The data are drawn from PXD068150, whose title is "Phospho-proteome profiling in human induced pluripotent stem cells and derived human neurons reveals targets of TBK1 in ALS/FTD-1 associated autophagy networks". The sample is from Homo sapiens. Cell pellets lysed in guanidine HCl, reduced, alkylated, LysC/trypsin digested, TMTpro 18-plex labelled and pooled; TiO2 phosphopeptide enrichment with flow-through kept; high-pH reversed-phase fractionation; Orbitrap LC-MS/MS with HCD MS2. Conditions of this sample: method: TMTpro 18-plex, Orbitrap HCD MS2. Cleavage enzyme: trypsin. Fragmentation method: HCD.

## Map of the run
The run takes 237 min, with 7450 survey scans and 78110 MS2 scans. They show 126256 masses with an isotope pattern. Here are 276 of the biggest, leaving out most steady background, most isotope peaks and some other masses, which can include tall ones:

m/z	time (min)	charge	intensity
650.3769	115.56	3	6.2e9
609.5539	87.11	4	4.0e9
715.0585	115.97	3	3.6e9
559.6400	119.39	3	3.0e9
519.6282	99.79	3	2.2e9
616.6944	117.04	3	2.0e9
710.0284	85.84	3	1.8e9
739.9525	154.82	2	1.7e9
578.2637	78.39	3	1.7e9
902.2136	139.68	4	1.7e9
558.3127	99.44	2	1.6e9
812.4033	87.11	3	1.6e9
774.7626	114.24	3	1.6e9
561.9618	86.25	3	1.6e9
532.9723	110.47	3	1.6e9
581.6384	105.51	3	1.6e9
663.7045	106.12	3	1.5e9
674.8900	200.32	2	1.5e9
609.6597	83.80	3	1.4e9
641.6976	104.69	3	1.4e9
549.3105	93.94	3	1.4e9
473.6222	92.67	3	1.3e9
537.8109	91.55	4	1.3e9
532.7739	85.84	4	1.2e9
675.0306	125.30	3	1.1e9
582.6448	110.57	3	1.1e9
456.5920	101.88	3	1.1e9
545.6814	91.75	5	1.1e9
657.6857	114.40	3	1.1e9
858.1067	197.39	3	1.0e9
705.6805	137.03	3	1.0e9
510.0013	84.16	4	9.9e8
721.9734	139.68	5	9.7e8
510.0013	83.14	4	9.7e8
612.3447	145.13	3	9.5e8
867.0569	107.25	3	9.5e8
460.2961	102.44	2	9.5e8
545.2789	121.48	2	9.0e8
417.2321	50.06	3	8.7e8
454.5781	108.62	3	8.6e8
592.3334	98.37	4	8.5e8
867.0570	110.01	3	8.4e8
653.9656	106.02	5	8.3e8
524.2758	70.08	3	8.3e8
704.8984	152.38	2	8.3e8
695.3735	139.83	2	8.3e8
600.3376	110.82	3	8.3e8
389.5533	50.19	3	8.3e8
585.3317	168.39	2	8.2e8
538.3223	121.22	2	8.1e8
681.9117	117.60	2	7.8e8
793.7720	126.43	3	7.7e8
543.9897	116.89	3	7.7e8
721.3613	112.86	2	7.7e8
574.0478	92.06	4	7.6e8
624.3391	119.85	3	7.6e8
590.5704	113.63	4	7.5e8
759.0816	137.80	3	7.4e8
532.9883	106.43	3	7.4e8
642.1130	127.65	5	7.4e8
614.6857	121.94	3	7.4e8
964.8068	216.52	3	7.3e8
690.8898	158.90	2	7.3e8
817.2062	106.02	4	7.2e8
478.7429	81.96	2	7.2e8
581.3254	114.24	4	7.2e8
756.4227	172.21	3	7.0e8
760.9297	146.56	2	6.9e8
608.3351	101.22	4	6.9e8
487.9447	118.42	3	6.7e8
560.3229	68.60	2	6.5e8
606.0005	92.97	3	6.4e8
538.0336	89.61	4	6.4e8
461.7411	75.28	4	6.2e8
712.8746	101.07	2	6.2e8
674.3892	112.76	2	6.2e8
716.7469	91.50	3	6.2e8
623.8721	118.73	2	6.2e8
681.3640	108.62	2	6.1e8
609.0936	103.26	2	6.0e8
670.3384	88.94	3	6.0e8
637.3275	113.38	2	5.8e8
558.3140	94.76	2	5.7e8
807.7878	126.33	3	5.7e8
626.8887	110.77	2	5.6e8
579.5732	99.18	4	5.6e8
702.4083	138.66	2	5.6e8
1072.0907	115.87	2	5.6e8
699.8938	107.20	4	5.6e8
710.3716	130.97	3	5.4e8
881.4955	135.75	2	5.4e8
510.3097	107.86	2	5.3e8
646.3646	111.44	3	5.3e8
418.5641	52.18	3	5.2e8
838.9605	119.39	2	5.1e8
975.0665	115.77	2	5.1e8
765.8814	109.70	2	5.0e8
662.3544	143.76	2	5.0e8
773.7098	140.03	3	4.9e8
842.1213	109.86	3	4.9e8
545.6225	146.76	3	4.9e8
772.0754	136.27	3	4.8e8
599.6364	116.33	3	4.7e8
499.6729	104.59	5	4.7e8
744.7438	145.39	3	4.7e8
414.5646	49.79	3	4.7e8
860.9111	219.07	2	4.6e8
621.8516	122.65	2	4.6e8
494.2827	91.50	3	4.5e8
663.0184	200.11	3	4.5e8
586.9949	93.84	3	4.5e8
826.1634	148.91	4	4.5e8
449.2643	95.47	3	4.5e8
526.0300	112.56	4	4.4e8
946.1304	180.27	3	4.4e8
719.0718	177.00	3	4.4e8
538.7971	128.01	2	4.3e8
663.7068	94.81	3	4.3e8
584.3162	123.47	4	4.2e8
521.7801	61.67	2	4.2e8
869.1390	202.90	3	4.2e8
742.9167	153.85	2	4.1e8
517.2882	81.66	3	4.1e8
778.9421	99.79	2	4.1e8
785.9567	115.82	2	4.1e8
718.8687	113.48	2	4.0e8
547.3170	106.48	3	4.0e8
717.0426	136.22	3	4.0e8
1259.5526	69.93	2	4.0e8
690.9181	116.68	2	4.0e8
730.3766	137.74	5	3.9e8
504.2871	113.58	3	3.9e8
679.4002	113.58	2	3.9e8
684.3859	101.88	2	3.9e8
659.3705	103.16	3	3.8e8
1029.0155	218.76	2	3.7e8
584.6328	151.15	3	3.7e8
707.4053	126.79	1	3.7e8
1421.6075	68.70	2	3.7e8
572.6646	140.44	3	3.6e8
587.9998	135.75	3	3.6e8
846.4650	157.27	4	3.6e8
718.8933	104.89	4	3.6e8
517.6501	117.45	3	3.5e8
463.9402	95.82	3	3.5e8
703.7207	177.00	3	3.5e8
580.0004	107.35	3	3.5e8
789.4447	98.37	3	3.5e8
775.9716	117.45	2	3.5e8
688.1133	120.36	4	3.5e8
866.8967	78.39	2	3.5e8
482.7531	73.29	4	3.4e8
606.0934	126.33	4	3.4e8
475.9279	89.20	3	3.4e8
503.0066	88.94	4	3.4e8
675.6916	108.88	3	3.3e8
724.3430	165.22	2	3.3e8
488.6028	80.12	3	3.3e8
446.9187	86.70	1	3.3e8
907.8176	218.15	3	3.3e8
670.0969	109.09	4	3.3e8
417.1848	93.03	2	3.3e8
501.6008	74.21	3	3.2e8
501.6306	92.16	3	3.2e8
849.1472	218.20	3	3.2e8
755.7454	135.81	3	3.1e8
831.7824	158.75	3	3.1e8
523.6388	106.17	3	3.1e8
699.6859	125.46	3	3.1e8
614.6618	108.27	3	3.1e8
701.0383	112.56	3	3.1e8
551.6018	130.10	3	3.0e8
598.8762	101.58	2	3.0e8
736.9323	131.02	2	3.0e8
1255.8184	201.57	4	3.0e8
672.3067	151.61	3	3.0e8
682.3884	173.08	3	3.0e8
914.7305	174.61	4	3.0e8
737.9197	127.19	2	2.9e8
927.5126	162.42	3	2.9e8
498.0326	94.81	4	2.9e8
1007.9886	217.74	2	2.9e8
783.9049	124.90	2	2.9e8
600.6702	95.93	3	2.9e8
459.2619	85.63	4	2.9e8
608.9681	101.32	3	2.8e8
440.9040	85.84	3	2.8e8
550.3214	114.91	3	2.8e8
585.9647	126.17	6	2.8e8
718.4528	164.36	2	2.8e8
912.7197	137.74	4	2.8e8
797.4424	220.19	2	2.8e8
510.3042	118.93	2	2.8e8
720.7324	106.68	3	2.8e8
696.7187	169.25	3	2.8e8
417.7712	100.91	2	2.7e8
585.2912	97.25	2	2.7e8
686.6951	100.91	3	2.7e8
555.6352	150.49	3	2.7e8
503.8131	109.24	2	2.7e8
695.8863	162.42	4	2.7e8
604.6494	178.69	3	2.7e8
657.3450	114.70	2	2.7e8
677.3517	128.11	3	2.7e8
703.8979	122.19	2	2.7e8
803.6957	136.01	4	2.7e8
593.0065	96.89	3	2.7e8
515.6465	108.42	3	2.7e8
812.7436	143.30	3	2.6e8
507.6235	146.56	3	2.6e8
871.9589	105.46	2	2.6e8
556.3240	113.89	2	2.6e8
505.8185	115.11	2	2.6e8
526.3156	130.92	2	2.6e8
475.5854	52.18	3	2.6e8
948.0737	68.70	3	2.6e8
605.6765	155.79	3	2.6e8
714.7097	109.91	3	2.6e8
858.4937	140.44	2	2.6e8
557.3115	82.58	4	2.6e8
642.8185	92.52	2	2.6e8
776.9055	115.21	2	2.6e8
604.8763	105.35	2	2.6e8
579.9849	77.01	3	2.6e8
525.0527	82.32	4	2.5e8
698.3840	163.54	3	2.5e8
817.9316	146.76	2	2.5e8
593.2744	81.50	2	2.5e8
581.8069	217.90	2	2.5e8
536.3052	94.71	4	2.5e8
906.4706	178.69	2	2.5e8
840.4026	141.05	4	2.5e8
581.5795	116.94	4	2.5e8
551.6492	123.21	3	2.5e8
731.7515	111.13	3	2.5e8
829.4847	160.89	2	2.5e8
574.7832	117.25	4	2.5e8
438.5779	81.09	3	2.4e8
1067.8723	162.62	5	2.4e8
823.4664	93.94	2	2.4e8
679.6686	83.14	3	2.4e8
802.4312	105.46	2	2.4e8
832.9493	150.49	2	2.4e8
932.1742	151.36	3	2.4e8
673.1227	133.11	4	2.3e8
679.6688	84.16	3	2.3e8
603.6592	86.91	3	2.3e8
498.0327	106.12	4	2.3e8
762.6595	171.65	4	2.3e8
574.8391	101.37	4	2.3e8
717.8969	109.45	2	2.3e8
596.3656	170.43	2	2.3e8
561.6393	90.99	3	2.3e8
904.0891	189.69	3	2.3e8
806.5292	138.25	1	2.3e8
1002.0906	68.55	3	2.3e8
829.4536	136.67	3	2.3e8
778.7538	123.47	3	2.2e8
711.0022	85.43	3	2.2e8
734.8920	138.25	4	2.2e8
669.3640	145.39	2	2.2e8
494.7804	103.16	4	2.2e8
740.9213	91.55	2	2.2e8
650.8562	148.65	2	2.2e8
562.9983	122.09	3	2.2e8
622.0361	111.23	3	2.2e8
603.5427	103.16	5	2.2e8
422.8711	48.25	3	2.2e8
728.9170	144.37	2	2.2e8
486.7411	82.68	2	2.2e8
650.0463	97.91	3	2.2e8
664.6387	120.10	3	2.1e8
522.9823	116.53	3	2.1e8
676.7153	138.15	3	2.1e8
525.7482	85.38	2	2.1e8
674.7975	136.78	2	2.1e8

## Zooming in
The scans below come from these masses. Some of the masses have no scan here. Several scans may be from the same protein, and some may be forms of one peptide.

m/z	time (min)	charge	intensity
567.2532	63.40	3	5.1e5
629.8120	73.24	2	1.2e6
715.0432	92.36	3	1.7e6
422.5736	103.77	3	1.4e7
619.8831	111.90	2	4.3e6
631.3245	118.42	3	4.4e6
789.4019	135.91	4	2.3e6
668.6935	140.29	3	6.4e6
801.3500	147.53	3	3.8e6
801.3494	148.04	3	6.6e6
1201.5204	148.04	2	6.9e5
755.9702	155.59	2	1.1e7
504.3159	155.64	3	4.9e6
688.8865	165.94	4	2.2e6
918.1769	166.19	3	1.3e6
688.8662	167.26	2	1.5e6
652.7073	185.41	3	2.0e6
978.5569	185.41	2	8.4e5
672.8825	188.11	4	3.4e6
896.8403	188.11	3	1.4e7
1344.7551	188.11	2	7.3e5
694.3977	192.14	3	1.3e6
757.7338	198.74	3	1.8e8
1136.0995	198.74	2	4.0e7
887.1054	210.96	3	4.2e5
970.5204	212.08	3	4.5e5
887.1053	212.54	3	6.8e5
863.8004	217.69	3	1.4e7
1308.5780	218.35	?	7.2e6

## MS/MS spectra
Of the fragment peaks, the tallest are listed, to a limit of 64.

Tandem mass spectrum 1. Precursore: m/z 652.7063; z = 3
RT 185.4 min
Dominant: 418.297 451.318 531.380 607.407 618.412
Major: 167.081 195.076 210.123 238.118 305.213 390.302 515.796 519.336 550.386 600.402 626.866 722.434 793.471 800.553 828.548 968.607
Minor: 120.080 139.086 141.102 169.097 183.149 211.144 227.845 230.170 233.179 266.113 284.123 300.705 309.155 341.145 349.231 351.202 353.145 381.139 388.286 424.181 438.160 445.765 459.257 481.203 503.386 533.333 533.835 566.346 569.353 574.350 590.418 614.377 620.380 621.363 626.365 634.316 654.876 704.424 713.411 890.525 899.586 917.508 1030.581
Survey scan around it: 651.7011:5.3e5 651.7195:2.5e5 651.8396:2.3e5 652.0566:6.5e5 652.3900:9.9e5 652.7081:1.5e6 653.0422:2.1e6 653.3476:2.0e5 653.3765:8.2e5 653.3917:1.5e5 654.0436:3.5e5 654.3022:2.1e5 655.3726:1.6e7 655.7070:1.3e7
Identified fragments: [(451.318, "y(1)"), (550.386, "y(2)"), (607.407, "y(3)"), (722.434, "y(4)"), (793.471, "y(5)"), (890.525, "y(6)"), (445.765, "y(6)(2+)"), (418.297, "b(1)"), (531.380, "b(2)"), (618.412, "b(3)"), (828.548, "b(5)"), (899.586, "b(6)"), (704.424, "y(4)-H2O"), (1030.581, "y(8)-H3PO4"), (515.796, "y(8)-H3PO4(2+)"), (600.402, "b(3)-H2O"), (968.607, "b(7)-H3PO4"), (390.302, "a(1)"), (503.386, "a(2)"), (590.418, "a(3)"), (800.553, "a(5)"), (141.102, "int PA-CO"), (169.097, "int PA"), (183.149, "int PL-CO"), (211.144, "int PL"), (284.123, "int PAD"), (341.145, "int PADG"), (305.213, "tag ion")]
Assignment: [TMTpro]-LISPLAS[Phospho]PADGVK[TMTpro], 99%
Protein: Protein ELYS (AHCTF1, Q8WYP5)

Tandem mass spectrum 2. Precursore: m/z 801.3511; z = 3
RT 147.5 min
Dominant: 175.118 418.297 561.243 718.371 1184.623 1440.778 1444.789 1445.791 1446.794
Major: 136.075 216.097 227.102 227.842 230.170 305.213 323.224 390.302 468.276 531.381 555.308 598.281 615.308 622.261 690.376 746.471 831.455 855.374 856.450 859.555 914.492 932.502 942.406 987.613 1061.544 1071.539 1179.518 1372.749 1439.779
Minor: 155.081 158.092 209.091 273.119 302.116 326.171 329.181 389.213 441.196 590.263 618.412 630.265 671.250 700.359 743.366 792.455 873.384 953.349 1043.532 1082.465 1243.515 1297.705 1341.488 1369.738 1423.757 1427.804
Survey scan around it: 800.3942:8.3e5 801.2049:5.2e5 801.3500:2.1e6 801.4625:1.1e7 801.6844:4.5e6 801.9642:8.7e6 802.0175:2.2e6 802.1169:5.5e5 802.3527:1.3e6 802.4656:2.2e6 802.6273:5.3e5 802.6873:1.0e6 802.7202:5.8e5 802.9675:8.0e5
Identified fragments: [(175.118, "y(1)"), (561.243, "y(4)"), (953.349, "y(7)"), (1341.488, "y(11)"), (671.250, "y(11)(2+)"), (468.276, "b(1)"), (555.308, "b(2)"), (718.371, "b(3)"), (831.455, "b(4)"), (932.502, "b(5)"), (1061.544, "b(6)"), (158.092, "y(1)-NH3"), (630.265, "y(5)-H3PO4"), (855.374, "y(7)-H3PO4"), (942.406, "y(8)-H3PO4"), (1243.515, "y(11)-H3PO4"), (622.261, "y(11)-H3PO4(2+)"), (700.359, "b(3)-H2O"), (914.492, "b(5)-H2O"), (1043.532, "b(6)-H2O"), (690.376, "a(3)"), (302.116, "int PGM[Oxidation]"), (136.075, "Y immonium"), (305.213, "tag ion")]
Assignment: [TMTpro]-YSYLTEPGM[Oxidation]SPQS[Phospho]PC[Carbamidomethyl]ER, 98%
Protein: Isoform 3 of Ankyrin-3 (ANK3, Q12955-5) (or a close relative)
Further peaks fit a co-eluting peptide: [TMTpro]-LISQIQPEVDR (2+, m/z 801.46): y(3) 389.213, b(2) 531.381, y(5) 615.308, b(3) 618.412, y(6) 743.366, b(4) 746.471, y(7) 856.450, b(5) 859.555, b(6) 987.613, y(9) 1071.539, y(10) 1184.623, b(10) 1427.804

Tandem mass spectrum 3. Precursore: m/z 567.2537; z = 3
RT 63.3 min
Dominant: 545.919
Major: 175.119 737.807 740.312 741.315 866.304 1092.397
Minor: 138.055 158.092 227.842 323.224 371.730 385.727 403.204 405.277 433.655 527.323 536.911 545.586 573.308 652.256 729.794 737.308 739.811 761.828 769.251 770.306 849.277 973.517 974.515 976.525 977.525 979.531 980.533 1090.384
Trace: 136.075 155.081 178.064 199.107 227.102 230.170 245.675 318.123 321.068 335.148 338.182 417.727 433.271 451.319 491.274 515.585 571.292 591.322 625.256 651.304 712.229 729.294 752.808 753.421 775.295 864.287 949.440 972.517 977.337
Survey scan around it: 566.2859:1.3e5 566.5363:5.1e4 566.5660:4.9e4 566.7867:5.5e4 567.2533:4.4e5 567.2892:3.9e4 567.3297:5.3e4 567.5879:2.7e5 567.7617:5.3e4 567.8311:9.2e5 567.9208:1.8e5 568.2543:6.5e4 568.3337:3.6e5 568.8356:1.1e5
Identified fragments: [(175.119, "y(1)"), (335.148, "y(2)"), (712.229, "y(5)"), (769.251, "y(6)"), (866.304, "y(7)"), (433.655, "y(7)(2+)"), (1092.397, "y(9)"), (417.727, "b(4)(2+)"), (158.092, "y(1)-NH3"), (318.123, "y(2)-NH3"), (849.277, "y(7)-NH3"), (977.337, "y(8)-H2O"), (591.322, "b(2)-NH3"), (545.919, "prec-CH4SO(3+)")]
Assignment: [TMTpro]-M[Oxidation]RPEPGGC[Carbamidomethyl]C[Carbamidomethyl]C[Carbamidomethyl]R, 99%
Protein: Serine palmitoyltransferase 2 (SPTLC2, O15270)

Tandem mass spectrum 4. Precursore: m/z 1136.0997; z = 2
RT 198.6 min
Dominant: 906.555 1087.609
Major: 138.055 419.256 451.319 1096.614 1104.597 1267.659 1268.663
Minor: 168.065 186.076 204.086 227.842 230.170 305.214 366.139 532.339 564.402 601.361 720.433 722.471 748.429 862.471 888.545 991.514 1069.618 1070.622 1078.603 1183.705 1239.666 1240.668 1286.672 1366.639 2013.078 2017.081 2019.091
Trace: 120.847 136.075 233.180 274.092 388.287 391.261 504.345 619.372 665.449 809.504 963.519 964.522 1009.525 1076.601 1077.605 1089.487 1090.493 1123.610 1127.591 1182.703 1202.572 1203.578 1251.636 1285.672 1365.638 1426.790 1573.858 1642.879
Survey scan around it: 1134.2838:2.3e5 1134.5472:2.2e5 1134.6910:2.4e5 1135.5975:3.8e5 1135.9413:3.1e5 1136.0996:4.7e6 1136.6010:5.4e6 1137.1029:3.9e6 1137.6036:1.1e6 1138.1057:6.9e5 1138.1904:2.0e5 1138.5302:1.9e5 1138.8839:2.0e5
Identified fragments: [(451.319, "y(1)"), (564.402, "y(2)"), (665.449, "y(3)"), (722.471, "y(4)"), (809.504, "y(5)"), (906.555, "y(6)"), (1069.618, "y(7)"), (1182.703, "y(8)"), (419.256, "b(1)"), (532.339, "b(2)"), (1089.487, "b(6)"), (1202.572, "b(7)"), (1365.638, "b(8)"), (888.545, "y(6)-H2O"), (601.361, "b(3)-H3PO4"), (748.429, "b(4)-H3PO4"), (862.471, "b(5)-H3PO4"), (991.514, "b(6)-H3PO4"), (1104.597, "b(7)-H3PO4"), (1267.659, "b(8)-H3PO4"), (391.261, "a(1)"), (504.345, "a(2)"), (1127.591, "prec-NH3(2+)"), (136.075, "Y immonium"), (305.214, "tag ion"), (1070.622, "y(7) isotope"), (1090.493, "b(6) isotope"), (1183.705, "y(8) isotope"), (1203.578, "b(7) isotope"), (1268.663, "b(8)-H3PO4 isotope"), (1366.639, "b(8) isotope")]
Assignment: [TMTpro]-NLS[Phospho]FNELYPSGTLK[TMTpro], 99%
Protein: Protein ELYS (AHCTF1, Q8WYP5)

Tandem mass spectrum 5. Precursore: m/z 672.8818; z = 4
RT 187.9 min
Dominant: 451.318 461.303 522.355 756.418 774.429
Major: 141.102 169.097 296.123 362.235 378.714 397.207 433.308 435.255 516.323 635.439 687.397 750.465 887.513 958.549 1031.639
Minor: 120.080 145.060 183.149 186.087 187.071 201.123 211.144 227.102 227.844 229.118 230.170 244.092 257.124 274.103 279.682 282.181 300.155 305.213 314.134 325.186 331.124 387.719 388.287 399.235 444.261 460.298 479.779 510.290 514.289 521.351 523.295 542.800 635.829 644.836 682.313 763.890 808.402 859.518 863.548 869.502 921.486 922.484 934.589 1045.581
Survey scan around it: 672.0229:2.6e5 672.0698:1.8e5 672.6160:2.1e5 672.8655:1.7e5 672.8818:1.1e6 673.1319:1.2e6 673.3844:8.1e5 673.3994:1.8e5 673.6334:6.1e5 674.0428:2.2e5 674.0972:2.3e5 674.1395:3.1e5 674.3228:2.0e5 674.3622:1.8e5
Identified fragments: [(451.318, "y(1)"), (522.355, "y(2)"), (635.439, "y(3)"), (750.465, "y(4)"), (863.548, "y(5)"), (934.589, "y(6)"), (1031.639, "y(7)"), (516.323, "y(7)(2+)"), (362.235, "b(1)"), (461.303, "b(2)"), (687.397, "b(4)"), (774.429, "b(5)"), (887.513, "b(6)"), (958.549, "b(7)"), (1045.581, "b(8)"), (756.418, "b(5)-H2O"), (869.502, "b(6)-H2O"), (433.308, "a(2)"), (859.518, "a(6)"), (141.102, "int PA-CO"), (145.060, "int SG"), (169.097, "int PA"), (183.149, "int LP-CO"), (186.087, "int GAG"), (187.071, "int GE"), (201.123, "int SL"), (211.144, "int LP"), (227.102, "int PE"), (229.118, "int LD"), (244.092, "int GEG"), (257.124, "int GAGA"), (274.103, "int SGE"), (282.181, "int LPA"), (296.123, "int PES-H2O"), (300.155, "int ALD"), (314.134, "int PES"), (331.124, "int SGEG"), (397.207, "int PALD"), (510.290, "int PALDL"), (305.213, "tag ion")]
Assignment: [TMTpro]-GVPESLASGEGAGAGLPALDLAK[TMTpro], 99%
Protein: Putative hydrolase DDAH2 (DDAH2, O95865)

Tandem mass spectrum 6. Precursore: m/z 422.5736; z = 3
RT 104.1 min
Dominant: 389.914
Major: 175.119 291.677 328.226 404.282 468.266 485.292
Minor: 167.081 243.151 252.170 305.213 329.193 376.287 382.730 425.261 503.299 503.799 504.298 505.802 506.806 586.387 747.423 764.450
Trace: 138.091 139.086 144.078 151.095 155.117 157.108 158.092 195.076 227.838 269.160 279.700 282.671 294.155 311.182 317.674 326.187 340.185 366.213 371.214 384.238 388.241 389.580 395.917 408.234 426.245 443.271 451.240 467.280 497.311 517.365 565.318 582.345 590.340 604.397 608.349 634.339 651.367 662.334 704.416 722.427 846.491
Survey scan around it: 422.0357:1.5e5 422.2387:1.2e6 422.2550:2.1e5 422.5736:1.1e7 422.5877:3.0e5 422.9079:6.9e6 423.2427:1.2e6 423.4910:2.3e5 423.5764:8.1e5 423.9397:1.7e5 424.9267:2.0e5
Identified fragments: [(175.119, "y(1)"), (388.241, "y(3)"), (485.292, "y(4)"), (243.151, "y(4)(2+)"), (582.345, "y(5)"), (291.677, "y(5)(2+)"), (404.282, "b(1)"), (517.365, "b(2)"), (157.108, "y(1)-H2O"), (158.092, "y(1)-NH3"), (371.214, "y(3)-NH3"), (467.280, "y(4)-H2O"), (468.266, "y(4)-NH3"), (565.318, "y(5)-NH3"), (651.367, "y(6)-H3PO4"), (326.187, "y(6)-H3PO4(2+)"), (764.450, "y(7)-H3PO4"), (382.730, "y(7)-H3PO4(2+)"), (586.387, "b(3)-H3PO4"), (497.311, "b(7)-H3PO4(2+)"), (376.287, "a(1)"), (389.914, "prec-H3PO4(3+)"), (311.182, "int PGR"), (408.234, "int PPGR"), (305.213, "tag ion")]
Assignment: [TMTpro]-VLS[Phospho]PPGRR, 99%
Protein: Thioredoxin reductase 3 (TXNRD3, Q86VQ6)

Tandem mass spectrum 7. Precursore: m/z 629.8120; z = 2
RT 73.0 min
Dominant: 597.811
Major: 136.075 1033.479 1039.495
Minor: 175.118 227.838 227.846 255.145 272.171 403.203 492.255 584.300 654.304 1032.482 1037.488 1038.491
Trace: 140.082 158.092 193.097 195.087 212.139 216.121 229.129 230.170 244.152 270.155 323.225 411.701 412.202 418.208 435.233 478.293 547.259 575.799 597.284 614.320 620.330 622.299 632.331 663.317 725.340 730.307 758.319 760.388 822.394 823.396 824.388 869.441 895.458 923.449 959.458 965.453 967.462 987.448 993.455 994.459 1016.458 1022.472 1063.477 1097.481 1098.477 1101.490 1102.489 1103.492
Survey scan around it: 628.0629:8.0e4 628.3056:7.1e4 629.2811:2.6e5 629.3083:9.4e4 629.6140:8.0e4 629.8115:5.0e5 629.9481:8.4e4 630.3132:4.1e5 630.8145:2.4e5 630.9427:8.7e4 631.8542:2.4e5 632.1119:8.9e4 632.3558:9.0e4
Identified fragments: [(175.118, "y(1)"), (272.171, "y(2)"), (435.233, "y(3)"), (492.255, "y(4)"), (620.330, "b(5)"), (824.388, "b(7)"), (987.448, "b(8)"), (158.092, "y(1)-NH3"), (255.145, "y(2)-NH3"), (418.208, "y(3)-NH3"), (760.388, "b(7)-CH4SO"), (923.449, "b(8)-CH4SO"), (478.293, "a(3)"), (959.458, "a(8)"), (597.811, "prec-CH4SO(2+)"), (136.075, "Y immonium")]
Assignment: [TMTpro]-GGSGGM[Oxidation]GYPR, 99%
Protein: GTP-binding protein 10 (GTPBP10, A4D1E9)

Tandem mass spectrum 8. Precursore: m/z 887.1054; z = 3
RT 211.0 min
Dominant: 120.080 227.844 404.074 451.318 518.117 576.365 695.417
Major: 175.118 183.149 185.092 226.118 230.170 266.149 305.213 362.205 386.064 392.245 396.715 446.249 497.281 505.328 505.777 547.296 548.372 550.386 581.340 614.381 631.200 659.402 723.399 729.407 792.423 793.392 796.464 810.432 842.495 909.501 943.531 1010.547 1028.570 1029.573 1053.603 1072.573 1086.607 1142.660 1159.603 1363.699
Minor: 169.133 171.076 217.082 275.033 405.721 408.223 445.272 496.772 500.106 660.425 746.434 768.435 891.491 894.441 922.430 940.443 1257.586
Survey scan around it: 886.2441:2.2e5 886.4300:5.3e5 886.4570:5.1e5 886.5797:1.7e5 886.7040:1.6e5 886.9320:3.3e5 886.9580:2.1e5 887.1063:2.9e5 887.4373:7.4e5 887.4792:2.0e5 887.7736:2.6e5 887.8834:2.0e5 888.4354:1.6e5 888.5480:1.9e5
Identified fragments: [(175.118, "y(1)"), (793.392, "y(6)"), (894.441, "y(7)"), (1257.586, "y(10)"), (392.245, "b(1)"), (505.328, "b(2)"), (576.365, "b(3)"), (723.399, "b(4)"), (810.432, "b(5)"), (909.501, "b(6)"), (1010.547, "b(7)"), (695.417, "y(6)-H3PO4"), (796.464, "y(7)-H3PO4"), (943.531, "y(8)-H3PO4"), (1072.573, "y(9)-H3PO4"), (1159.603, "y(10)-H3PO4"), (1363.699, "y(12)-H3PO4"), (659.402, "b(4)-CH4SO"), (746.434, "b(5)-CH4SO"), (792.423, "b(5)-H2O"), (891.491, "b(6)-H2O"), (548.372, "a(3)"), (120.080, "F immonium"), (305.213, "tag ion")]
Assignment: [TMTpro]-SLAM[Oxidation]SVTTSGFSEFTPQS[Phospho]ILR, 99%
Protein: Protein ELYS (AHCTF1, Q8WYP5)

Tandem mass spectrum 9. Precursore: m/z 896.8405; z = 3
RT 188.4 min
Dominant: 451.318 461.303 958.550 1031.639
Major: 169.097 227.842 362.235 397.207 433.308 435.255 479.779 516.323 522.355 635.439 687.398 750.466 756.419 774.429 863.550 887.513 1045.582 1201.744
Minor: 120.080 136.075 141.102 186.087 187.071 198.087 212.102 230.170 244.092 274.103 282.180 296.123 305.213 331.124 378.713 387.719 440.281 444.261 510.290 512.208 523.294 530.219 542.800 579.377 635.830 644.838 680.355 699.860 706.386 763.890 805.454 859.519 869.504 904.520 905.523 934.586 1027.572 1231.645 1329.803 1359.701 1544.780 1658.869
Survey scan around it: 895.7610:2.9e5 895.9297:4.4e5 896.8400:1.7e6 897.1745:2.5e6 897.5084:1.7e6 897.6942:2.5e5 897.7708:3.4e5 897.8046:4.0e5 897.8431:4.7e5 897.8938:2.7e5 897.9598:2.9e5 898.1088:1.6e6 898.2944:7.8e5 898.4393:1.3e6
Same neutral mass as scan 5, in a different charge state. Shared peaks include that scan's y(1), y(2), y(3), y(4), y(5), y(6), y(7) and y(7)(2+).
Identified fragments: [(451.318, "y(1)"), (522.355, "y(2)"), (635.439, "y(3)"), (750.466, "y(4)"), (863.550, "y(5)"), (934.586, "y(6)"), (1031.639, "y(7)"), (516.323, "y(7)(2+)"), (1201.744, "y(9)"), (1329.803, "y(11)"), (362.235, "b(1)"), (461.303, "b(2)"), (687.398, "b(4)"), (774.429, "b(5)"), (887.513, "b(6)"), (958.550, "b(7)"), (1045.582, "b(8)"), (1231.645, "b(10)"), (1359.701, "b(12)"), (1544.780, "b(15)"), (756.419, "b(5)-H2O"), (869.504, "b(6)-H2O"), (1027.572, "b(8)-H2O"), (433.308, "a(2)"), (859.519, "a(6)"), (141.102, "int PA-CO"), (169.097, "int PA"), (186.087, "int GAG"), (187.071, "int GE"), (244.092, "int GEG"), (274.103, "int SGE"), (282.180, "int LPA"), (331.124, "int SGEG"), (397.207, "int PALD"), (510.290, "int PALDL"), (305.213, "tag ion")]
Assignment: [TMTpro]-GVPESLASGEGAGAGLPALDLAK[TMTpro], 99%
Protein: Putative hydrolase DDAH2 (DDAH2, O95865)

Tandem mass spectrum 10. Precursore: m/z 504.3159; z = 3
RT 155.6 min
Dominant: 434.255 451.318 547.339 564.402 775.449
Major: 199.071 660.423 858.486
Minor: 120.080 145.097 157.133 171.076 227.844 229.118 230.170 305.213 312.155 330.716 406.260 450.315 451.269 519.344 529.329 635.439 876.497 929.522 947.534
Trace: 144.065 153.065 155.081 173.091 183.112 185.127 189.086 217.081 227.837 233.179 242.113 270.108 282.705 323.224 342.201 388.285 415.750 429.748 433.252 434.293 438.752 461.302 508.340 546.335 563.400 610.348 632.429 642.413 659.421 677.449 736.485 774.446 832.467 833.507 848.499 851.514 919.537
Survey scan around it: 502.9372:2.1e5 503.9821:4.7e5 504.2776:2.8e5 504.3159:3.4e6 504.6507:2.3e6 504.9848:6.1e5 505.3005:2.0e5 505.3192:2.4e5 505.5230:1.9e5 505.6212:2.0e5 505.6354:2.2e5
Identified fragments: [(451.318, "y(1)"), (564.402, "y(2)"), (282.705, "y(2)(2+)"), (635.439, "y(3)"), (736.485, "y(4)"), (851.514, "y(5)"), (434.255, "b(1)"), (547.339, "b(2)"), (660.423, "b(3)"), (775.449, "b(4)"), (876.497, "b(5)"), (947.534, "b(6)"), (434.293, "y(1)-NH3"), (833.507, "y(5)-H2O"), (529.329, "b(2)-H2O"), (642.413, "b(3)-H2O"), (858.486, "b(5)-H2O"), (929.522, "b(6)-H2O"), (406.260, "a(1)"), (519.344, "a(2)"), (632.429, "a(3)"), (848.499, "a(5)"), (919.537, "a(6)"), (145.097, "int TA-CO"), (155.081, "int TA-H2O"), (157.133, "int AL-CO"), (173.091, "int TA"), (185.127, "int AL"), (189.086, "int DT-CO"), (199.071, "int DT-H2O"), (217.081, "int DT"), (229.118, "int LD"), (342.201, "int ILD"), (305.213, "tag ion")]
Assignment: [TMTpro]-EILDTALK[TMTpro], 99%
Protein: Serine palmitoyltransferase 2 (SPTLC2, O15270)

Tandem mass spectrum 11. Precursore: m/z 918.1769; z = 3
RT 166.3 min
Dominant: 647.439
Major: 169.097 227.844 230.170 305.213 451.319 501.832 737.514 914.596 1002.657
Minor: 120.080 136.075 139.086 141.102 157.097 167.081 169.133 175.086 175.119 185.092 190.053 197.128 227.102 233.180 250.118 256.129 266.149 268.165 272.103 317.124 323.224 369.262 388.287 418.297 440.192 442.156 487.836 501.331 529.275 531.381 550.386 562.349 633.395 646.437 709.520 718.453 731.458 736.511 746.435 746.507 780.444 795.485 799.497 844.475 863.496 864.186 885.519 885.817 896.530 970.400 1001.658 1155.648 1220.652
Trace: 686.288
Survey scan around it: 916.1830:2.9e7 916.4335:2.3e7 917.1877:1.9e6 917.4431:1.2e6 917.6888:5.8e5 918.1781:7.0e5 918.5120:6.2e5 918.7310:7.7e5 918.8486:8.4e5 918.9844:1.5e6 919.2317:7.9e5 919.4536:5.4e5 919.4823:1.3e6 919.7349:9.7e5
Identified fragments: [(451.319, "y(1)"), (418.297, "b(1)"), (531.381, "b(2)"), (718.453, "b(7)(2+)"), (896.530, "b(10)(2+)"), (863.496, "y(5)-H3PO4"), (885.519, "prec-H3PO4(3+)"), (305.213, "tag ion")]
Assignment: [TMTpro]-LIIEETK[TMTpro]PC[Carbamidomethyl]VPVS[Phospho]M[Oxidation]K[TMTpro], 90%
Protein: Isoform 3 of Ankyrin-3 (ANK3, Q12955-5) (or a close relative)

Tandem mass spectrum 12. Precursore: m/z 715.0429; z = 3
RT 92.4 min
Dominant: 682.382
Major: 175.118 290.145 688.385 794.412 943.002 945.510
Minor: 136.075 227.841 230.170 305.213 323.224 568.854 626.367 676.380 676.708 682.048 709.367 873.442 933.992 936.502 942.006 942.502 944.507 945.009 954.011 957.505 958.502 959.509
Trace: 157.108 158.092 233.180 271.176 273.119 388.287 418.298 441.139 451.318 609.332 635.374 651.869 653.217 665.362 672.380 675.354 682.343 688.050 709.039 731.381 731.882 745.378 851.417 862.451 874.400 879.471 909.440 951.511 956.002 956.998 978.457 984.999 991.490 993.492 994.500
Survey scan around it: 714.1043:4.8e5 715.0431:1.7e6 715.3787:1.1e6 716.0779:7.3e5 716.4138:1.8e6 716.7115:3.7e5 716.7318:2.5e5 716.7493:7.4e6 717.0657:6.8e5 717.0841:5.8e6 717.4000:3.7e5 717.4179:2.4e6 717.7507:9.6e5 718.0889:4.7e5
Identified fragments: [(175.118, "y(1)"), (609.332, "y(5)"), (794.412, "y(7)"), (909.440, "y(8)"), (635.374, "b(3)"), (675.354, "b(6)(2+)"), (984.999, "b(12)(2+)"), (157.108, "y(1)-H2O"), (158.092, "y(1)-NH3"), (271.176, "y(2)-NH3"), (978.457, "y(9)-H3PO4"), (568.854, "b(5)-H3PO4(2+)"), (626.367, "b(6)-H3PO4(2+)"), (879.471, "b(11)-H3PO4(2+)"), (682.382, "prec-H3PO4(3+)"), (709.039, "prec-H2O(3+)"), (709.367, "prec-NH3(3+)"), (273.119, "int NAS"), (136.075, "Y immonium"), (305.213, "tag ion")]
Assignment: [TMTpro]-SSRK[TMTpro]S[Phospho]DANASYLR, 90%; or [TMTpro]-S[Phospho]SRK[TMTpro]SDANASYLR, 5%; or [TMTpro]-SS[Phospho]RK[TMTpro]SDANASYLR, 5%
Too few site-determining ions to place the modification firmly.
Protein: Isoform 3 of Ankyrin-3 (ANK3, Q12955-5)

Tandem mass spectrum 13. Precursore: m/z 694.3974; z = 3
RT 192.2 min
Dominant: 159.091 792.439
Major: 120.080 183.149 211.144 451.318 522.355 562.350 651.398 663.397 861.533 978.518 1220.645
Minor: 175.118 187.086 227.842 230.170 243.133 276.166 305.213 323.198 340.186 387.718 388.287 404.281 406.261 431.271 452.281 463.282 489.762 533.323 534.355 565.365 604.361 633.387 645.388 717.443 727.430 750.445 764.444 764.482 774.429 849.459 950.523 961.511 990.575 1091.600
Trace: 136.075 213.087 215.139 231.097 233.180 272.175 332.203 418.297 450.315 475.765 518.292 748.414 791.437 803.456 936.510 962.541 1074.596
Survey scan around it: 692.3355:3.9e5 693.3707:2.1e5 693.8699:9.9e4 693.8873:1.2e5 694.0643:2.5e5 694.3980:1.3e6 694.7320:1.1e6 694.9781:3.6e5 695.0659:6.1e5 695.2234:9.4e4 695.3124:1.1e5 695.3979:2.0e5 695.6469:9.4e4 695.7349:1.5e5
Identified fragments: [(451.318, "y(1)"), (522.355, "y(2)"), (651.398, "y(3)"), (764.482, "y(4)"), (861.533, "y(5)"), (431.271, "y(5)(2+)"), (990.575, "y(6)"), (406.261, "b(1)"), (463.282, "b(2)"), (562.350, "b(3)"), (663.397, "b(4)"), (792.439, "b(5)"), (978.518, "b(6)"), (1091.600, "b(7)"), (1220.645, "b(8)"), (633.387, "y(3)-H2O"), (774.429, "b(5)-H2O"), (534.355, "a(3)"), (764.444, "a(5)"), (950.523, "a(6)"), (183.149, "int PL-CO"), (211.144, "int PL"), (213.087, "int TE-H2O"), (215.139, "int LE-CO"), (231.097, "int TE"), (243.133, "int LE"), (340.186, "int LEP"), (159.091, "W immonium"), (305.213, "tag ion")]
Assignment: [TMTpro]-TGVTEWLEPLEAK[TMTpro], 99%
Protein: Protein zwilch homolog (ZWILCH, Q9H900)

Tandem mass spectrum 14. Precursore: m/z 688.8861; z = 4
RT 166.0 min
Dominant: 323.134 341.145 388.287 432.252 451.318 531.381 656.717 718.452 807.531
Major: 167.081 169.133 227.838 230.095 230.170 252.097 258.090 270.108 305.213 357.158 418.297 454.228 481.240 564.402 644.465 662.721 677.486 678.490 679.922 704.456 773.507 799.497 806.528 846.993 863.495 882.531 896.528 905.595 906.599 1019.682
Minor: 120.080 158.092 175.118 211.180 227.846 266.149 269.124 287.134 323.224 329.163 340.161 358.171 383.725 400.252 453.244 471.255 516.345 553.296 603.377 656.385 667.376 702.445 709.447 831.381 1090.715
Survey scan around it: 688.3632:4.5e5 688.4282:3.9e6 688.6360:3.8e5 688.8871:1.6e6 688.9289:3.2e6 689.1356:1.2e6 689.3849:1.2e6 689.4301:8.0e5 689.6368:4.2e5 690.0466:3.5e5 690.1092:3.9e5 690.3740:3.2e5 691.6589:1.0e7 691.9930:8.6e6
Same neutral mass as scan 11, at another charge and at about the same time. Recurring here: that scan's b(1), b(2), b(7)(2+), b(10)(2+) and y(1).
Identified fragments: [(451.318, "y(1)"), (481.240, "y(5)(2+)"), (418.297, "b(1)"), (531.381, "b(2)"), (644.465, "b(3)"), (773.507, "b(4)"), (718.452, "b(7)(2+)"), (846.993, "b(9)(2+)"), (896.528, "b(10)(2+)"), (667.376, "y(3)-H3PO4"), (383.725, "y(4)-H3PO4(2+)"), (863.495, "y(5)-H3PO4"), (432.252, "y(5)-H3PO4(2+)"), (709.447, "b(7)-H2O(2+)"), (357.158, "int PC[Carbamidomethyl]V"), (305.213, "tag ion")]
Assignment: [TMTpro]-LIIEETK[TMTpro]PC[Carbamidomethyl]VPVS[Phospho]M[Oxidation]K[TMTpro], 99%
Protein: Isoform 3 of Ankyrin-3 (ANK3, Q12955-5) (or a close relative)

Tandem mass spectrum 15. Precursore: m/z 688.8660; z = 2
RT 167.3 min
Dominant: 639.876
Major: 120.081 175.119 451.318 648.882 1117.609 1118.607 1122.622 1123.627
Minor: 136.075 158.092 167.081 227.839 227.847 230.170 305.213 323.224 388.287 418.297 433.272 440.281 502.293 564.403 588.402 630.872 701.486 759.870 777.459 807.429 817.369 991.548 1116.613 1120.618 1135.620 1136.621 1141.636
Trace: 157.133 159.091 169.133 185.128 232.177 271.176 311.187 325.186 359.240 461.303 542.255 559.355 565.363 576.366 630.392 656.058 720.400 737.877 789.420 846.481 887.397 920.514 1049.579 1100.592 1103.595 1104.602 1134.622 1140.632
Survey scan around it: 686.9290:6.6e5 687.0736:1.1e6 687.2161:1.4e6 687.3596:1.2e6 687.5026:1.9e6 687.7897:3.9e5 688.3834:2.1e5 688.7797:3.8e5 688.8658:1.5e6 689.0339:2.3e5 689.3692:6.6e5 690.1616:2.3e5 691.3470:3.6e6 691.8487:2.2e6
Identified fragments: [(175.119, "y(1)"), (359.240, "y(3)"), (559.355, "y(5)"), (630.392, "y(6)"), (777.459, "y(7)"), (433.272, "b(1)"), (158.092, "y(1)-NH3"), (271.176, "y(2)-NH3"), (846.481, "y(8)-H3PO4"), (502.293, "b(2)-H3PO4"), (720.400, "b(4)-H3PO4"), (807.429, "b(5)-H3PO4"), (887.397, "b(5)-H2O"), (920.514, "b(6)-H3PO4"), (991.548, "b(7)-H3PO4"), (639.876, "prec-H3PO4(2+)"), (120.081, "F immonium"), (305.213, "tag ion")]
Assignment: [TMTpro]-QS[Phospho]FASLALR, 99%
Protein: Isoform 3 of Ankyrin-3 (ANK3, Q12955-5) (or a close relative)

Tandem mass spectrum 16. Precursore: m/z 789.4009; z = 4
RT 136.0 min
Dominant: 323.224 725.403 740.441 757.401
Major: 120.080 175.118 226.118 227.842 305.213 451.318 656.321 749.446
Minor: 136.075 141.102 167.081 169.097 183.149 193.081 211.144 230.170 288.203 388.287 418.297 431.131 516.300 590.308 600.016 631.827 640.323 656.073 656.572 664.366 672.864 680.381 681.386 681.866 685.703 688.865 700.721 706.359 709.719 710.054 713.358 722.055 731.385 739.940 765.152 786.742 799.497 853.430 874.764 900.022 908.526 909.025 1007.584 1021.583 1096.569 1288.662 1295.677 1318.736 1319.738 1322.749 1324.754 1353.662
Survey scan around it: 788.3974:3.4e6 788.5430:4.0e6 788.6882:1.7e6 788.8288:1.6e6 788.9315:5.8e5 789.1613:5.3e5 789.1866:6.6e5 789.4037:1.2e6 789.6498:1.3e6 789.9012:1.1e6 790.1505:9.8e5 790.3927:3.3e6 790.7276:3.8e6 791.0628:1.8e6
Identified fragments: no ion series assigned
Assignment: not identified

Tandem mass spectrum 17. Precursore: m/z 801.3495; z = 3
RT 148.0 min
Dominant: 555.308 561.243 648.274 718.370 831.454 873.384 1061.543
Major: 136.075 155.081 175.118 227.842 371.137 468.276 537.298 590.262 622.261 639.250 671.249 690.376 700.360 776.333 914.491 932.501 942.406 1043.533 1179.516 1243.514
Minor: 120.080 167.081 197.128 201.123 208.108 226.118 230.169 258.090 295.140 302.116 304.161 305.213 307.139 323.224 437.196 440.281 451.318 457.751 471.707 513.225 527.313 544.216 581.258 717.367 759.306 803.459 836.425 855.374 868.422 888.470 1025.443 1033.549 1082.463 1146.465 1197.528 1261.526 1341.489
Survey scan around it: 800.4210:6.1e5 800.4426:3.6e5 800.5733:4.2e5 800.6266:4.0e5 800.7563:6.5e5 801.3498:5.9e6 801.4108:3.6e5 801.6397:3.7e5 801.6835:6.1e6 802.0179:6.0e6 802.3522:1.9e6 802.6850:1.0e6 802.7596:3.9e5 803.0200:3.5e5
The same precursor as scan 2. A modification may sit on another residue here, which would move the fragments between the two sites. Recurring here: that scan's b(3), b(4), b(5), b(6), y(1), y(4), y(11) and y(11)(2+).
Identified fragments: [(175.118, "y(1)"), (304.161, "y(2)"), (561.243, "y(4)"), (648.274, "y(5)"), (776.333, "y(6)"), (873.384, "y(7)"), (437.196, "y(7)(2+)"), (1341.489, "y(11)"), (671.249, "y(11)(2+)"), (468.276, "b(1)"), (555.308, "b(2)"), (718.370, "b(3)"), (831.454, "b(4)"), (932.501, "b(5)"), (1061.543, "b(6)"), (544.216, "y(4)-NH3"), (759.306, "y(6)-NH3"), (855.374, "y(7)-H2O"), (942.406, "y(8)-H3PO4"), (471.707, "y(8)-H3PO4(2+)"), (1146.465, "y(10)-H3PO4"), (1243.514, "y(11)-H3PO4"), (622.261, "y(11)-H3PO4(2+)"), (639.250, "y(11)-CH4SO(2+)"), (537.298, "b(2)-H2O"), (700.360, "b(3)-H2O"), (914.491, "b(5)-H2O"), (1043.533, "b(6)-H2O"), (440.281, "a(1)"), (527.313, "a(2)"), (690.376, "a(3)"), (803.459, "a(4)"), (1033.549, "a(6)"), (155.081, "int PG"), (226.118, "int PQ"), (258.090, "int PC[Carbamidomethyl]"), (302.116, "int PGM[Oxidation]"), (136.075, "Y immonium"), (305.213, "tag ion")]
Assignment: [TMTpro]-YSYLTEPGM[Oxidation]S[Phospho]PQSPC[Carbamidomethyl]ER, 99%
Protein: Isoform 3 of Ankyrin-3 (ANK3, Q12955-5) (or a close relative)

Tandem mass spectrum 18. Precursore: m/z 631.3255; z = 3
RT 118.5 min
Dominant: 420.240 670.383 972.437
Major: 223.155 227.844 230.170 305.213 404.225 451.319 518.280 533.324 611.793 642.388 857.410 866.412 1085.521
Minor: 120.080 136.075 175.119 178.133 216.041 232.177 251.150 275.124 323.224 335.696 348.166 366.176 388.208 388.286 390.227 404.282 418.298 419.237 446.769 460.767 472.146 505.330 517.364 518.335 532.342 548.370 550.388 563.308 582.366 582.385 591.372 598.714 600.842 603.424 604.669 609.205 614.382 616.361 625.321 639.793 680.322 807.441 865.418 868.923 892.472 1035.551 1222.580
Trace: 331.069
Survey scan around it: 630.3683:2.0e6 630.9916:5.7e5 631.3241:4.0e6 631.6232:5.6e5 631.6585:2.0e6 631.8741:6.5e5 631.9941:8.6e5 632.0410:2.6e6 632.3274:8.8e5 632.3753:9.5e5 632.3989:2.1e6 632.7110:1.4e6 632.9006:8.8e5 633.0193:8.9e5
Identified fragments: [(451.319, "y(1)"), (614.382, "y(2)"), (857.410, "y(3)"), (972.437, "y(4)"), (1085.521, "y(5)"), (1222.580, "y(6)"), (611.793, "y(6)(2+)"), (680.322, "y(7)(2+)"), (420.240, "b(1)"), (533.324, "b(2)"), (670.383, "b(3)"), (335.696, "b(3)(2+)"), (807.441, "b(4)"), (404.225, "b(4)(2+)"), (460.767, "b(5)(2+)"), (1035.551, "b(6)"), (518.280, "b(6)(2+)"), (639.793, "b(7)(2+)"), (505.330, "a(2)"), (642.388, "a(3)"), (625.321, "prec-H2O(3+)"), (223.155, "int IH-CO"), (251.150, "int IH"), (275.124, "int HH"), (366.176, "int HID"), (388.208, "int IHH"), (472.146, "int IDY[Phospho]"), (609.205, "int HIDY[Phospho]"), (136.075, "Y immonium"), (216.041, "Y(ph) immonium"), (305.213, "tag ion")]
Assignment: [TMTpro]-DIHHIDY[Phospho]YK[TMTpro], 98%
Protein: Fibroblast growth factor receptor 1 (FGFR1, P11362)

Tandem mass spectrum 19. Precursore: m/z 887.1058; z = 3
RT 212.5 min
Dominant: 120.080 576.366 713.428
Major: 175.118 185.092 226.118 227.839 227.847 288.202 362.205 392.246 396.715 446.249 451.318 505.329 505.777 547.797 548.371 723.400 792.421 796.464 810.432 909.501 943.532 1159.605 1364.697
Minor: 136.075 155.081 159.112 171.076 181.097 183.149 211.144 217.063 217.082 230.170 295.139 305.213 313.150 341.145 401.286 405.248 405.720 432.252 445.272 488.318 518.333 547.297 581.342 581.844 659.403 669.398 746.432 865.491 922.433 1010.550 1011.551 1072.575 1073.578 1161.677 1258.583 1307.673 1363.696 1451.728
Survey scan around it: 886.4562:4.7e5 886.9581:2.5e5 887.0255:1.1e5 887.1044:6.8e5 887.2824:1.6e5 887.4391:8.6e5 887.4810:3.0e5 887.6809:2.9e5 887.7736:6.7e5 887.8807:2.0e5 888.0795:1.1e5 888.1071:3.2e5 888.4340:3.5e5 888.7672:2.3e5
The same precursor as scan 8, but 2 min later. A modification may sit on another residue here, which would move the fragments between the two sites. Shared peaks include scan 8's b(1), b(2), b(3), b(4), b(5), b(6), b(7) and y(1).
Identified fragments: [(175.118, "y(1)"), (288.202, "y(2)"), (401.286, "y(3)"), (488.318, "y(4)"), (713.428, "y(6)"), (392.246, "b(1)"), (505.329, "b(2)"), (576.366, "b(3)"), (723.400, "b(4)"), (810.432, "b(5)"), (909.501, "b(6)"), (1010.550, "b(7)"), (796.464, "y(7)-H3PO4"), (943.532, "y(8)-H3PO4"), (1072.575, "y(9)-H3PO4"), (1159.605, "y(10)-H3PO4"), (1363.696, "y(12)-H3PO4"), (659.403, "b(4)-CH4SO"), (746.432, "b(5)-CH4SO"), (792.421, "b(5)-H2O"), (548.371, "a(3)"), (217.082, "int SE"), (226.118, "int PQ"), (295.139, "int PQS-H2O"), (313.150, "int PQS"), (120.080, "F immonium"), (305.213, "tag ion"), (1011.551, "b(7) isotope"), (1073.578, "y(9)-H3PO4 isotope"), (1364.697, "y(12)-H3PO4 isotope")]
Assignment: [TMTpro]-SLAM[Oxidation]SVTTSGFSEFT[Phospho]PQSILR, 99%
Protein: Protein ELYS (AHCTF1, Q8WYP5)

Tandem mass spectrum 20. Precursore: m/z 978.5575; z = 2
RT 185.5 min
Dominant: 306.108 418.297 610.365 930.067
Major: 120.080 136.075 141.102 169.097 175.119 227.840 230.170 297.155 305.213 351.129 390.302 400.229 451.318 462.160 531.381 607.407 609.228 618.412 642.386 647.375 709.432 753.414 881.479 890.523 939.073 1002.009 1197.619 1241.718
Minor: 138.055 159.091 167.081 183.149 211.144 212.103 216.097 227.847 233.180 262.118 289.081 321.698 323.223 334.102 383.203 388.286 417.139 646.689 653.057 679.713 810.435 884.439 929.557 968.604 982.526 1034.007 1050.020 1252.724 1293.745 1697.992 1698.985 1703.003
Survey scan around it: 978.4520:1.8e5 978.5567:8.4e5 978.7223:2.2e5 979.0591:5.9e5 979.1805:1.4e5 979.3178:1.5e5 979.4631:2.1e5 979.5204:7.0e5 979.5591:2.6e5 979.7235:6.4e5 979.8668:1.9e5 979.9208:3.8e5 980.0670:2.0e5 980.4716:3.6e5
Same neutral mass as scan 1, in a different charge state and at about the same time. The peaks in common include scan 1's b(1), b(2), b(3), y(1), y(3) and y(6).
Identified fragments: [(451.318, "y(1)"), (607.407, "y(3)"), (890.523, "y(6)"), (418.297, "b(1)"), (531.381, "b(2)"), (618.412, "b(3)"), (968.604, "b(7)-H3PO4"), (390.302, "a(1)"), (929.557, "prec-H3PO4(2+)"), (305.213, "tag ion")]
Assignment: [TMTpro]-LISPLAS[Phospho]PADGVK[TMTpro], 98%
Protein: Protein ELYS (AHCTF1, Q8WYP5)

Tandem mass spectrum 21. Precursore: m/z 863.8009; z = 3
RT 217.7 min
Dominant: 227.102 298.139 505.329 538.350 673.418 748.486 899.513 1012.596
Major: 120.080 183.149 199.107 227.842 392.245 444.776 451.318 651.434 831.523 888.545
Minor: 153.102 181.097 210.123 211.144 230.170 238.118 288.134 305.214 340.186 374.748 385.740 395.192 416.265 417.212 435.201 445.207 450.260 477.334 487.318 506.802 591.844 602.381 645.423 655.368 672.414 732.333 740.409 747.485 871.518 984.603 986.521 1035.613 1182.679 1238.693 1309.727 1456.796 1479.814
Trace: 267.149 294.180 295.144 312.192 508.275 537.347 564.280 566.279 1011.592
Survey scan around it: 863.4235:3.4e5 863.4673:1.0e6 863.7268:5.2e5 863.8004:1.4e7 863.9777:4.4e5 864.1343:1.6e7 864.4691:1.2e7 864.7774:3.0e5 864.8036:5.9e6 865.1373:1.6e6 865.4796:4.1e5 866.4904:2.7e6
Identified fragments: [(451.318, "y(1)"), (538.350, "y(2)"), (651.434, "y(3)"), (748.486, "y(4)"), (374.748, "y(4)(2+)"), (986.521, "y(6)"), (392.245, "b(1)"), (505.329, "b(2)"), (602.381, "b(3)"), (673.418, "b(4)"), (899.513, "b(6)"), (1012.596, "b(7)"), (1238.693, "b(9)"), (1309.727, "b(10)"), (1456.796, "b(11)"), (831.523, "y(5)-H3PO4"), (416.265, "y(5)-H3PO4(2+)"), (888.545, "y(6)-H3PO4"), (444.776, "y(6)-H3PO4(2+)"), (1035.613, "y(7)-H3PO4"), (1182.679, "y(8)-H3PO4"), (591.844, "y(8)-H3PO4(2+)"), (1479.814, "y(11)-H3PO4"), (740.409, "y(11)-H3PO4(2+)"), (487.318, "b(2)-H2O"), (477.334, "a(2)"), (645.423, "a(4)"), (871.518, "a(6)"), (984.603, "a(7)"), (183.149, "int LP-CO"), (199.107, "int PE-CO"), (211.144, "int LP"), (227.102, "int PE"), (267.149, "int FF-CO"), (295.144, "int FF"), (298.139, "int APE"), (340.186, "int PEL"), (395.192, "int PAPE"), (445.207, "int PEAF"), (508.275, "int PAPEL"), (566.279, "int PELPE"), (120.080, "F immonium"), (305.214, "tag ion")]
Assignment: [TMTpro]-SLPAPELPEAFFGT[Phospho]PISK[TMTpro], 99%
Protein: Protein ELYS (AHCTF1, Q8WYP5)

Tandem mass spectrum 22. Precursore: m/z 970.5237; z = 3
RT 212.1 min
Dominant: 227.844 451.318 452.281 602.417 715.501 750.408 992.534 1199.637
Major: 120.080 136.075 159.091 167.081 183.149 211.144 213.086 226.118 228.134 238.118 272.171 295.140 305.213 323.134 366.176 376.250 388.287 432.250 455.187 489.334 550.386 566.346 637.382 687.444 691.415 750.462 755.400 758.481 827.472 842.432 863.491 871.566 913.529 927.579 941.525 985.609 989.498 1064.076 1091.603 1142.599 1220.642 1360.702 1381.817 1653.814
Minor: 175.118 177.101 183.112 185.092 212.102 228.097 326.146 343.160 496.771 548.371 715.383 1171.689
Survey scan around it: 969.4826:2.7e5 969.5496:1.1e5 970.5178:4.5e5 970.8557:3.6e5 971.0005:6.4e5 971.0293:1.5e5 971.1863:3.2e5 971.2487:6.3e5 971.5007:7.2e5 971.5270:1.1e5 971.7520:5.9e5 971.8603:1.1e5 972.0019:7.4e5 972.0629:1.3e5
Identified fragments: [(175.118, "y(1)"), (272.171, "y(2)"), (755.400, "y(7)"), (842.432, "y(8)"), (989.498, "y(9)"), (1199.637, "y(11)"), (1653.814, "y(15)"), (376.250, "b(1)"), (489.334, "b(2)"), (602.417, "b(3)"), (715.501, "b(4)"), (927.579, "b(6)"), (326.146, "int PNN"), (343.160, "int SPAS"), (455.187, "int EPNN"), (120.080, "F immonium"), (305.213, "tag ion")]
Assignment: [TMTpro]-AILLPDLSEPNNEPLFSPASEVPR, 99%
Protein: Protein ELYS (AHCTF1, Q8WYP5)

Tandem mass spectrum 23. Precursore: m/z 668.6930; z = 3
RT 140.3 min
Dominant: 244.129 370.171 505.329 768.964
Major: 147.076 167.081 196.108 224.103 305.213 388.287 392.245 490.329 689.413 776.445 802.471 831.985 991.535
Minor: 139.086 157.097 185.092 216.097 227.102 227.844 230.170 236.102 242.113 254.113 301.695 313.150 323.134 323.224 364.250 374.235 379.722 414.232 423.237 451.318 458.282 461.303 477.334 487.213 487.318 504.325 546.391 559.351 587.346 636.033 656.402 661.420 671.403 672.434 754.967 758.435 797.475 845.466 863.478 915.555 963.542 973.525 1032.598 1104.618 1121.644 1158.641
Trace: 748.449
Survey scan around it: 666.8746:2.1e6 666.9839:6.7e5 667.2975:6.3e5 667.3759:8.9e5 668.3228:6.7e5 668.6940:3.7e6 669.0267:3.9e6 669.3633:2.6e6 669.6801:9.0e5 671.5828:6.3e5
Identified fragments: [(147.076, "y(1)"), (244.129, "y(2)"), (392.245, "b(1)"), (505.329, "b(2)"), (689.413, "b(4)"), (776.445, "b(5)"), (863.478, "b(6)"), (991.535, "b(7)"), (1104.618, "b(8)"), (768.964, "b(9)(2+)"), (797.475, "b(10)(2+)"), (227.102, "y(2)-NH3"), (313.150, "y(3)-H3PO4"), (370.171, "y(4)-H3PO4"), (802.471, "y(5)-H3PO4"), (915.555, "y(6)-H3PO4"), (458.282, "y(6)-H3PO4(2+)"), (487.318, "b(2)-H2O"), (671.403, "b(4)-H2O"), (758.435, "b(5)-H2O"), (845.466, "b(6)-H2O"), (973.525, "b(7)-H2O"), (831.985, "b(11)-H3PO4(2+)"), (364.250, "a(1)"), (477.334, "a(2)"), (661.420, "a(4)"), (748.449, "a(5)"), (963.542, "a(7)"), (636.033, "prec-H3PO4(3+)"), (157.097, "int PS-CO"), (167.081, "int PS-H2O"), (185.092, "int PS"), (216.097, "int SQ"), (487.213, "int PSSSQ"), (490.329, "int K[TMTpro]G"), (546.391, "int LK[TMTpro]"), (305.213, "tag ion")]
Assignment: [TMTpro]-SLPSSSQLK[TMTpro]GS[Phospho]PQ, 99%
Protein: Protein ELYS (AHCTF1, Q8WYP5)

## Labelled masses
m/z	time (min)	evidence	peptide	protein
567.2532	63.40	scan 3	[TMTpro]-M[Oxidation]RPEPGGC[Carbamidomethyl]C[Carbamidomethyl]C[Carbamidomethyl]R	SPTLC2
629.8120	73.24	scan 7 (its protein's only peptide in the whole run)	[TMTpro]-GGSGGM[Oxidation]GYPR	GTPBP10 (rests on one peptide)
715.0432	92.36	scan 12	[TMTpro]-SSRK[TMTpro]S[Phospho]DANASYLR (site uncertain)	ANK3
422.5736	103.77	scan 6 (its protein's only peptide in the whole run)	[TMTpro]-VLS[Phospho]PPGRR	TXNRD3 (rests on one peptide)
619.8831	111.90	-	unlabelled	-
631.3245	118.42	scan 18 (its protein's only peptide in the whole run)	[TMTpro]-DIHHIDY[Phospho]YK[TMTpro]	FGFR1 (rests on one peptide)
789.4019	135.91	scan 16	unlabelled	-
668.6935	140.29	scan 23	[TMTpro]-SLPSSSQLK[TMTpro]GS[Phospho]PQ	AHCTF1
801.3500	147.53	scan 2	[TMTpro]-YSYLTEPGM[Oxidation]SPQS[Phospho]PC[Carbamidomethyl]ER	ANK3 (or a close relative)
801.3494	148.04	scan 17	[TMTpro]-YSYLTEPGM[Oxidation]S[Phospho]PQSPC[Carbamidomethyl]ER	ANK3 (or a close relative)
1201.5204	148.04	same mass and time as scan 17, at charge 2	[TMTpro]-YSYLTEPGM[Oxidation]S[Phospho]PQSPC[Carbamidomethyl]ER	ANK3 (or a close relative)
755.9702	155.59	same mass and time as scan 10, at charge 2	[TMTpro]-EILDTALK[TMTpro]	SPTLC2
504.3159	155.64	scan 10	[TMTpro]-EILDTALK[TMTpro]	SPTLC2
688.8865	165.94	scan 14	[TMTpro]-LIIEETK[TMTpro]PC[Carbamidomethyl]VPVS[Phospho]M[Oxidation]K[TMTpro]	ANK3 (or a close relative)
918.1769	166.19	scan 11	[TMTpro]-LIIEETK[TMTpro]PC[Carbamidomethyl]VPVS[Phospho]M[Oxidation]K[TMTpro]	ANK3 (or a close relative)
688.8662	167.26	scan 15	[TMTpro]-QS[Phospho]FASLALR	ANK3 (or a close relative)
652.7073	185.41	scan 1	[TMTpro]-LISPLAS[Phospho]PADGVK[TMTpro]	AHCTF1
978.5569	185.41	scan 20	[TMTpro]-LISPLAS[Phospho]PADGVK[TMTpro]	AHCTF1
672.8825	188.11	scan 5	[TMTpro]-GVPESLASGEGAGAGLPALDLAK[TMTpro]	DDAH2
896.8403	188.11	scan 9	[TMTpro]-GVPESLASGEGAGAGLPALDLAK[TMTpro]	DDAH2
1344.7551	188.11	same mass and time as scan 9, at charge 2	[TMTpro]-GVPESLASGEGAGAGLPALDLAK[TMTpro]	DDAH2
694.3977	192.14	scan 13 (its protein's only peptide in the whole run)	[TMTpro]-TGVTEWLEPLEAK[TMTpro]	ZWILCH (rests on one peptide)
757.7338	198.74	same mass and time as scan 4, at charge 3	[TMTpro]-NLS[Phospho]FNELYPSGTLK[TMTpro]	AHCTF1
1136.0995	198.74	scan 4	[TMTpro]-NLS[Phospho]FNELYPSGTLK[TMTpro]	AHCTF1
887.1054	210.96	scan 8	[TMTpro]-SLAM[Oxidation]SVTTSGFSEFTPQS[Phospho]ILR	AHCTF1
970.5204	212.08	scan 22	[TMTpro]-AILLPDLSEPNNEPLFSPASEVPR	AHCTF1
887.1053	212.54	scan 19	[TMTpro]-SLAM[Oxidation]SVTTSGFSEFT[Phospho]PQSILR	AHCTF1
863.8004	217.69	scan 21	[TMTpro]-SLPAPELPEAFFGT[Phospho]PISK[TMTpro]	AHCTF1
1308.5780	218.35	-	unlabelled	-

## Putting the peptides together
- Scans 1, 4, 8, 19, 20, 21, 22 and 23: 6 peptides of Protein ELYS (AHCTF1, Q8WYP5). These scans cover residues 1092-1109, 1150-1162, 1184-1204, 1539-1552, 2104-2127 and 2220-2232 of its 2266 residues.
- Scans 2, 11, 12, 14, 15 and 17: 4 peptides of Isoform 3 of Ankyrin-3 (ANK3, Q12955-5). These scans cover residues 29-41, 1443-1451, 1454-1470 and 1797-1811 of its 1861 residues. 3 of the peptides could also come from a close relative.
- Scans 3 and 10: 2 peptides of Serine palmitoyltransferase 2 (SPTLC2, O15270). These scans cover residues 1-11 and 519-526 of its 562 residues.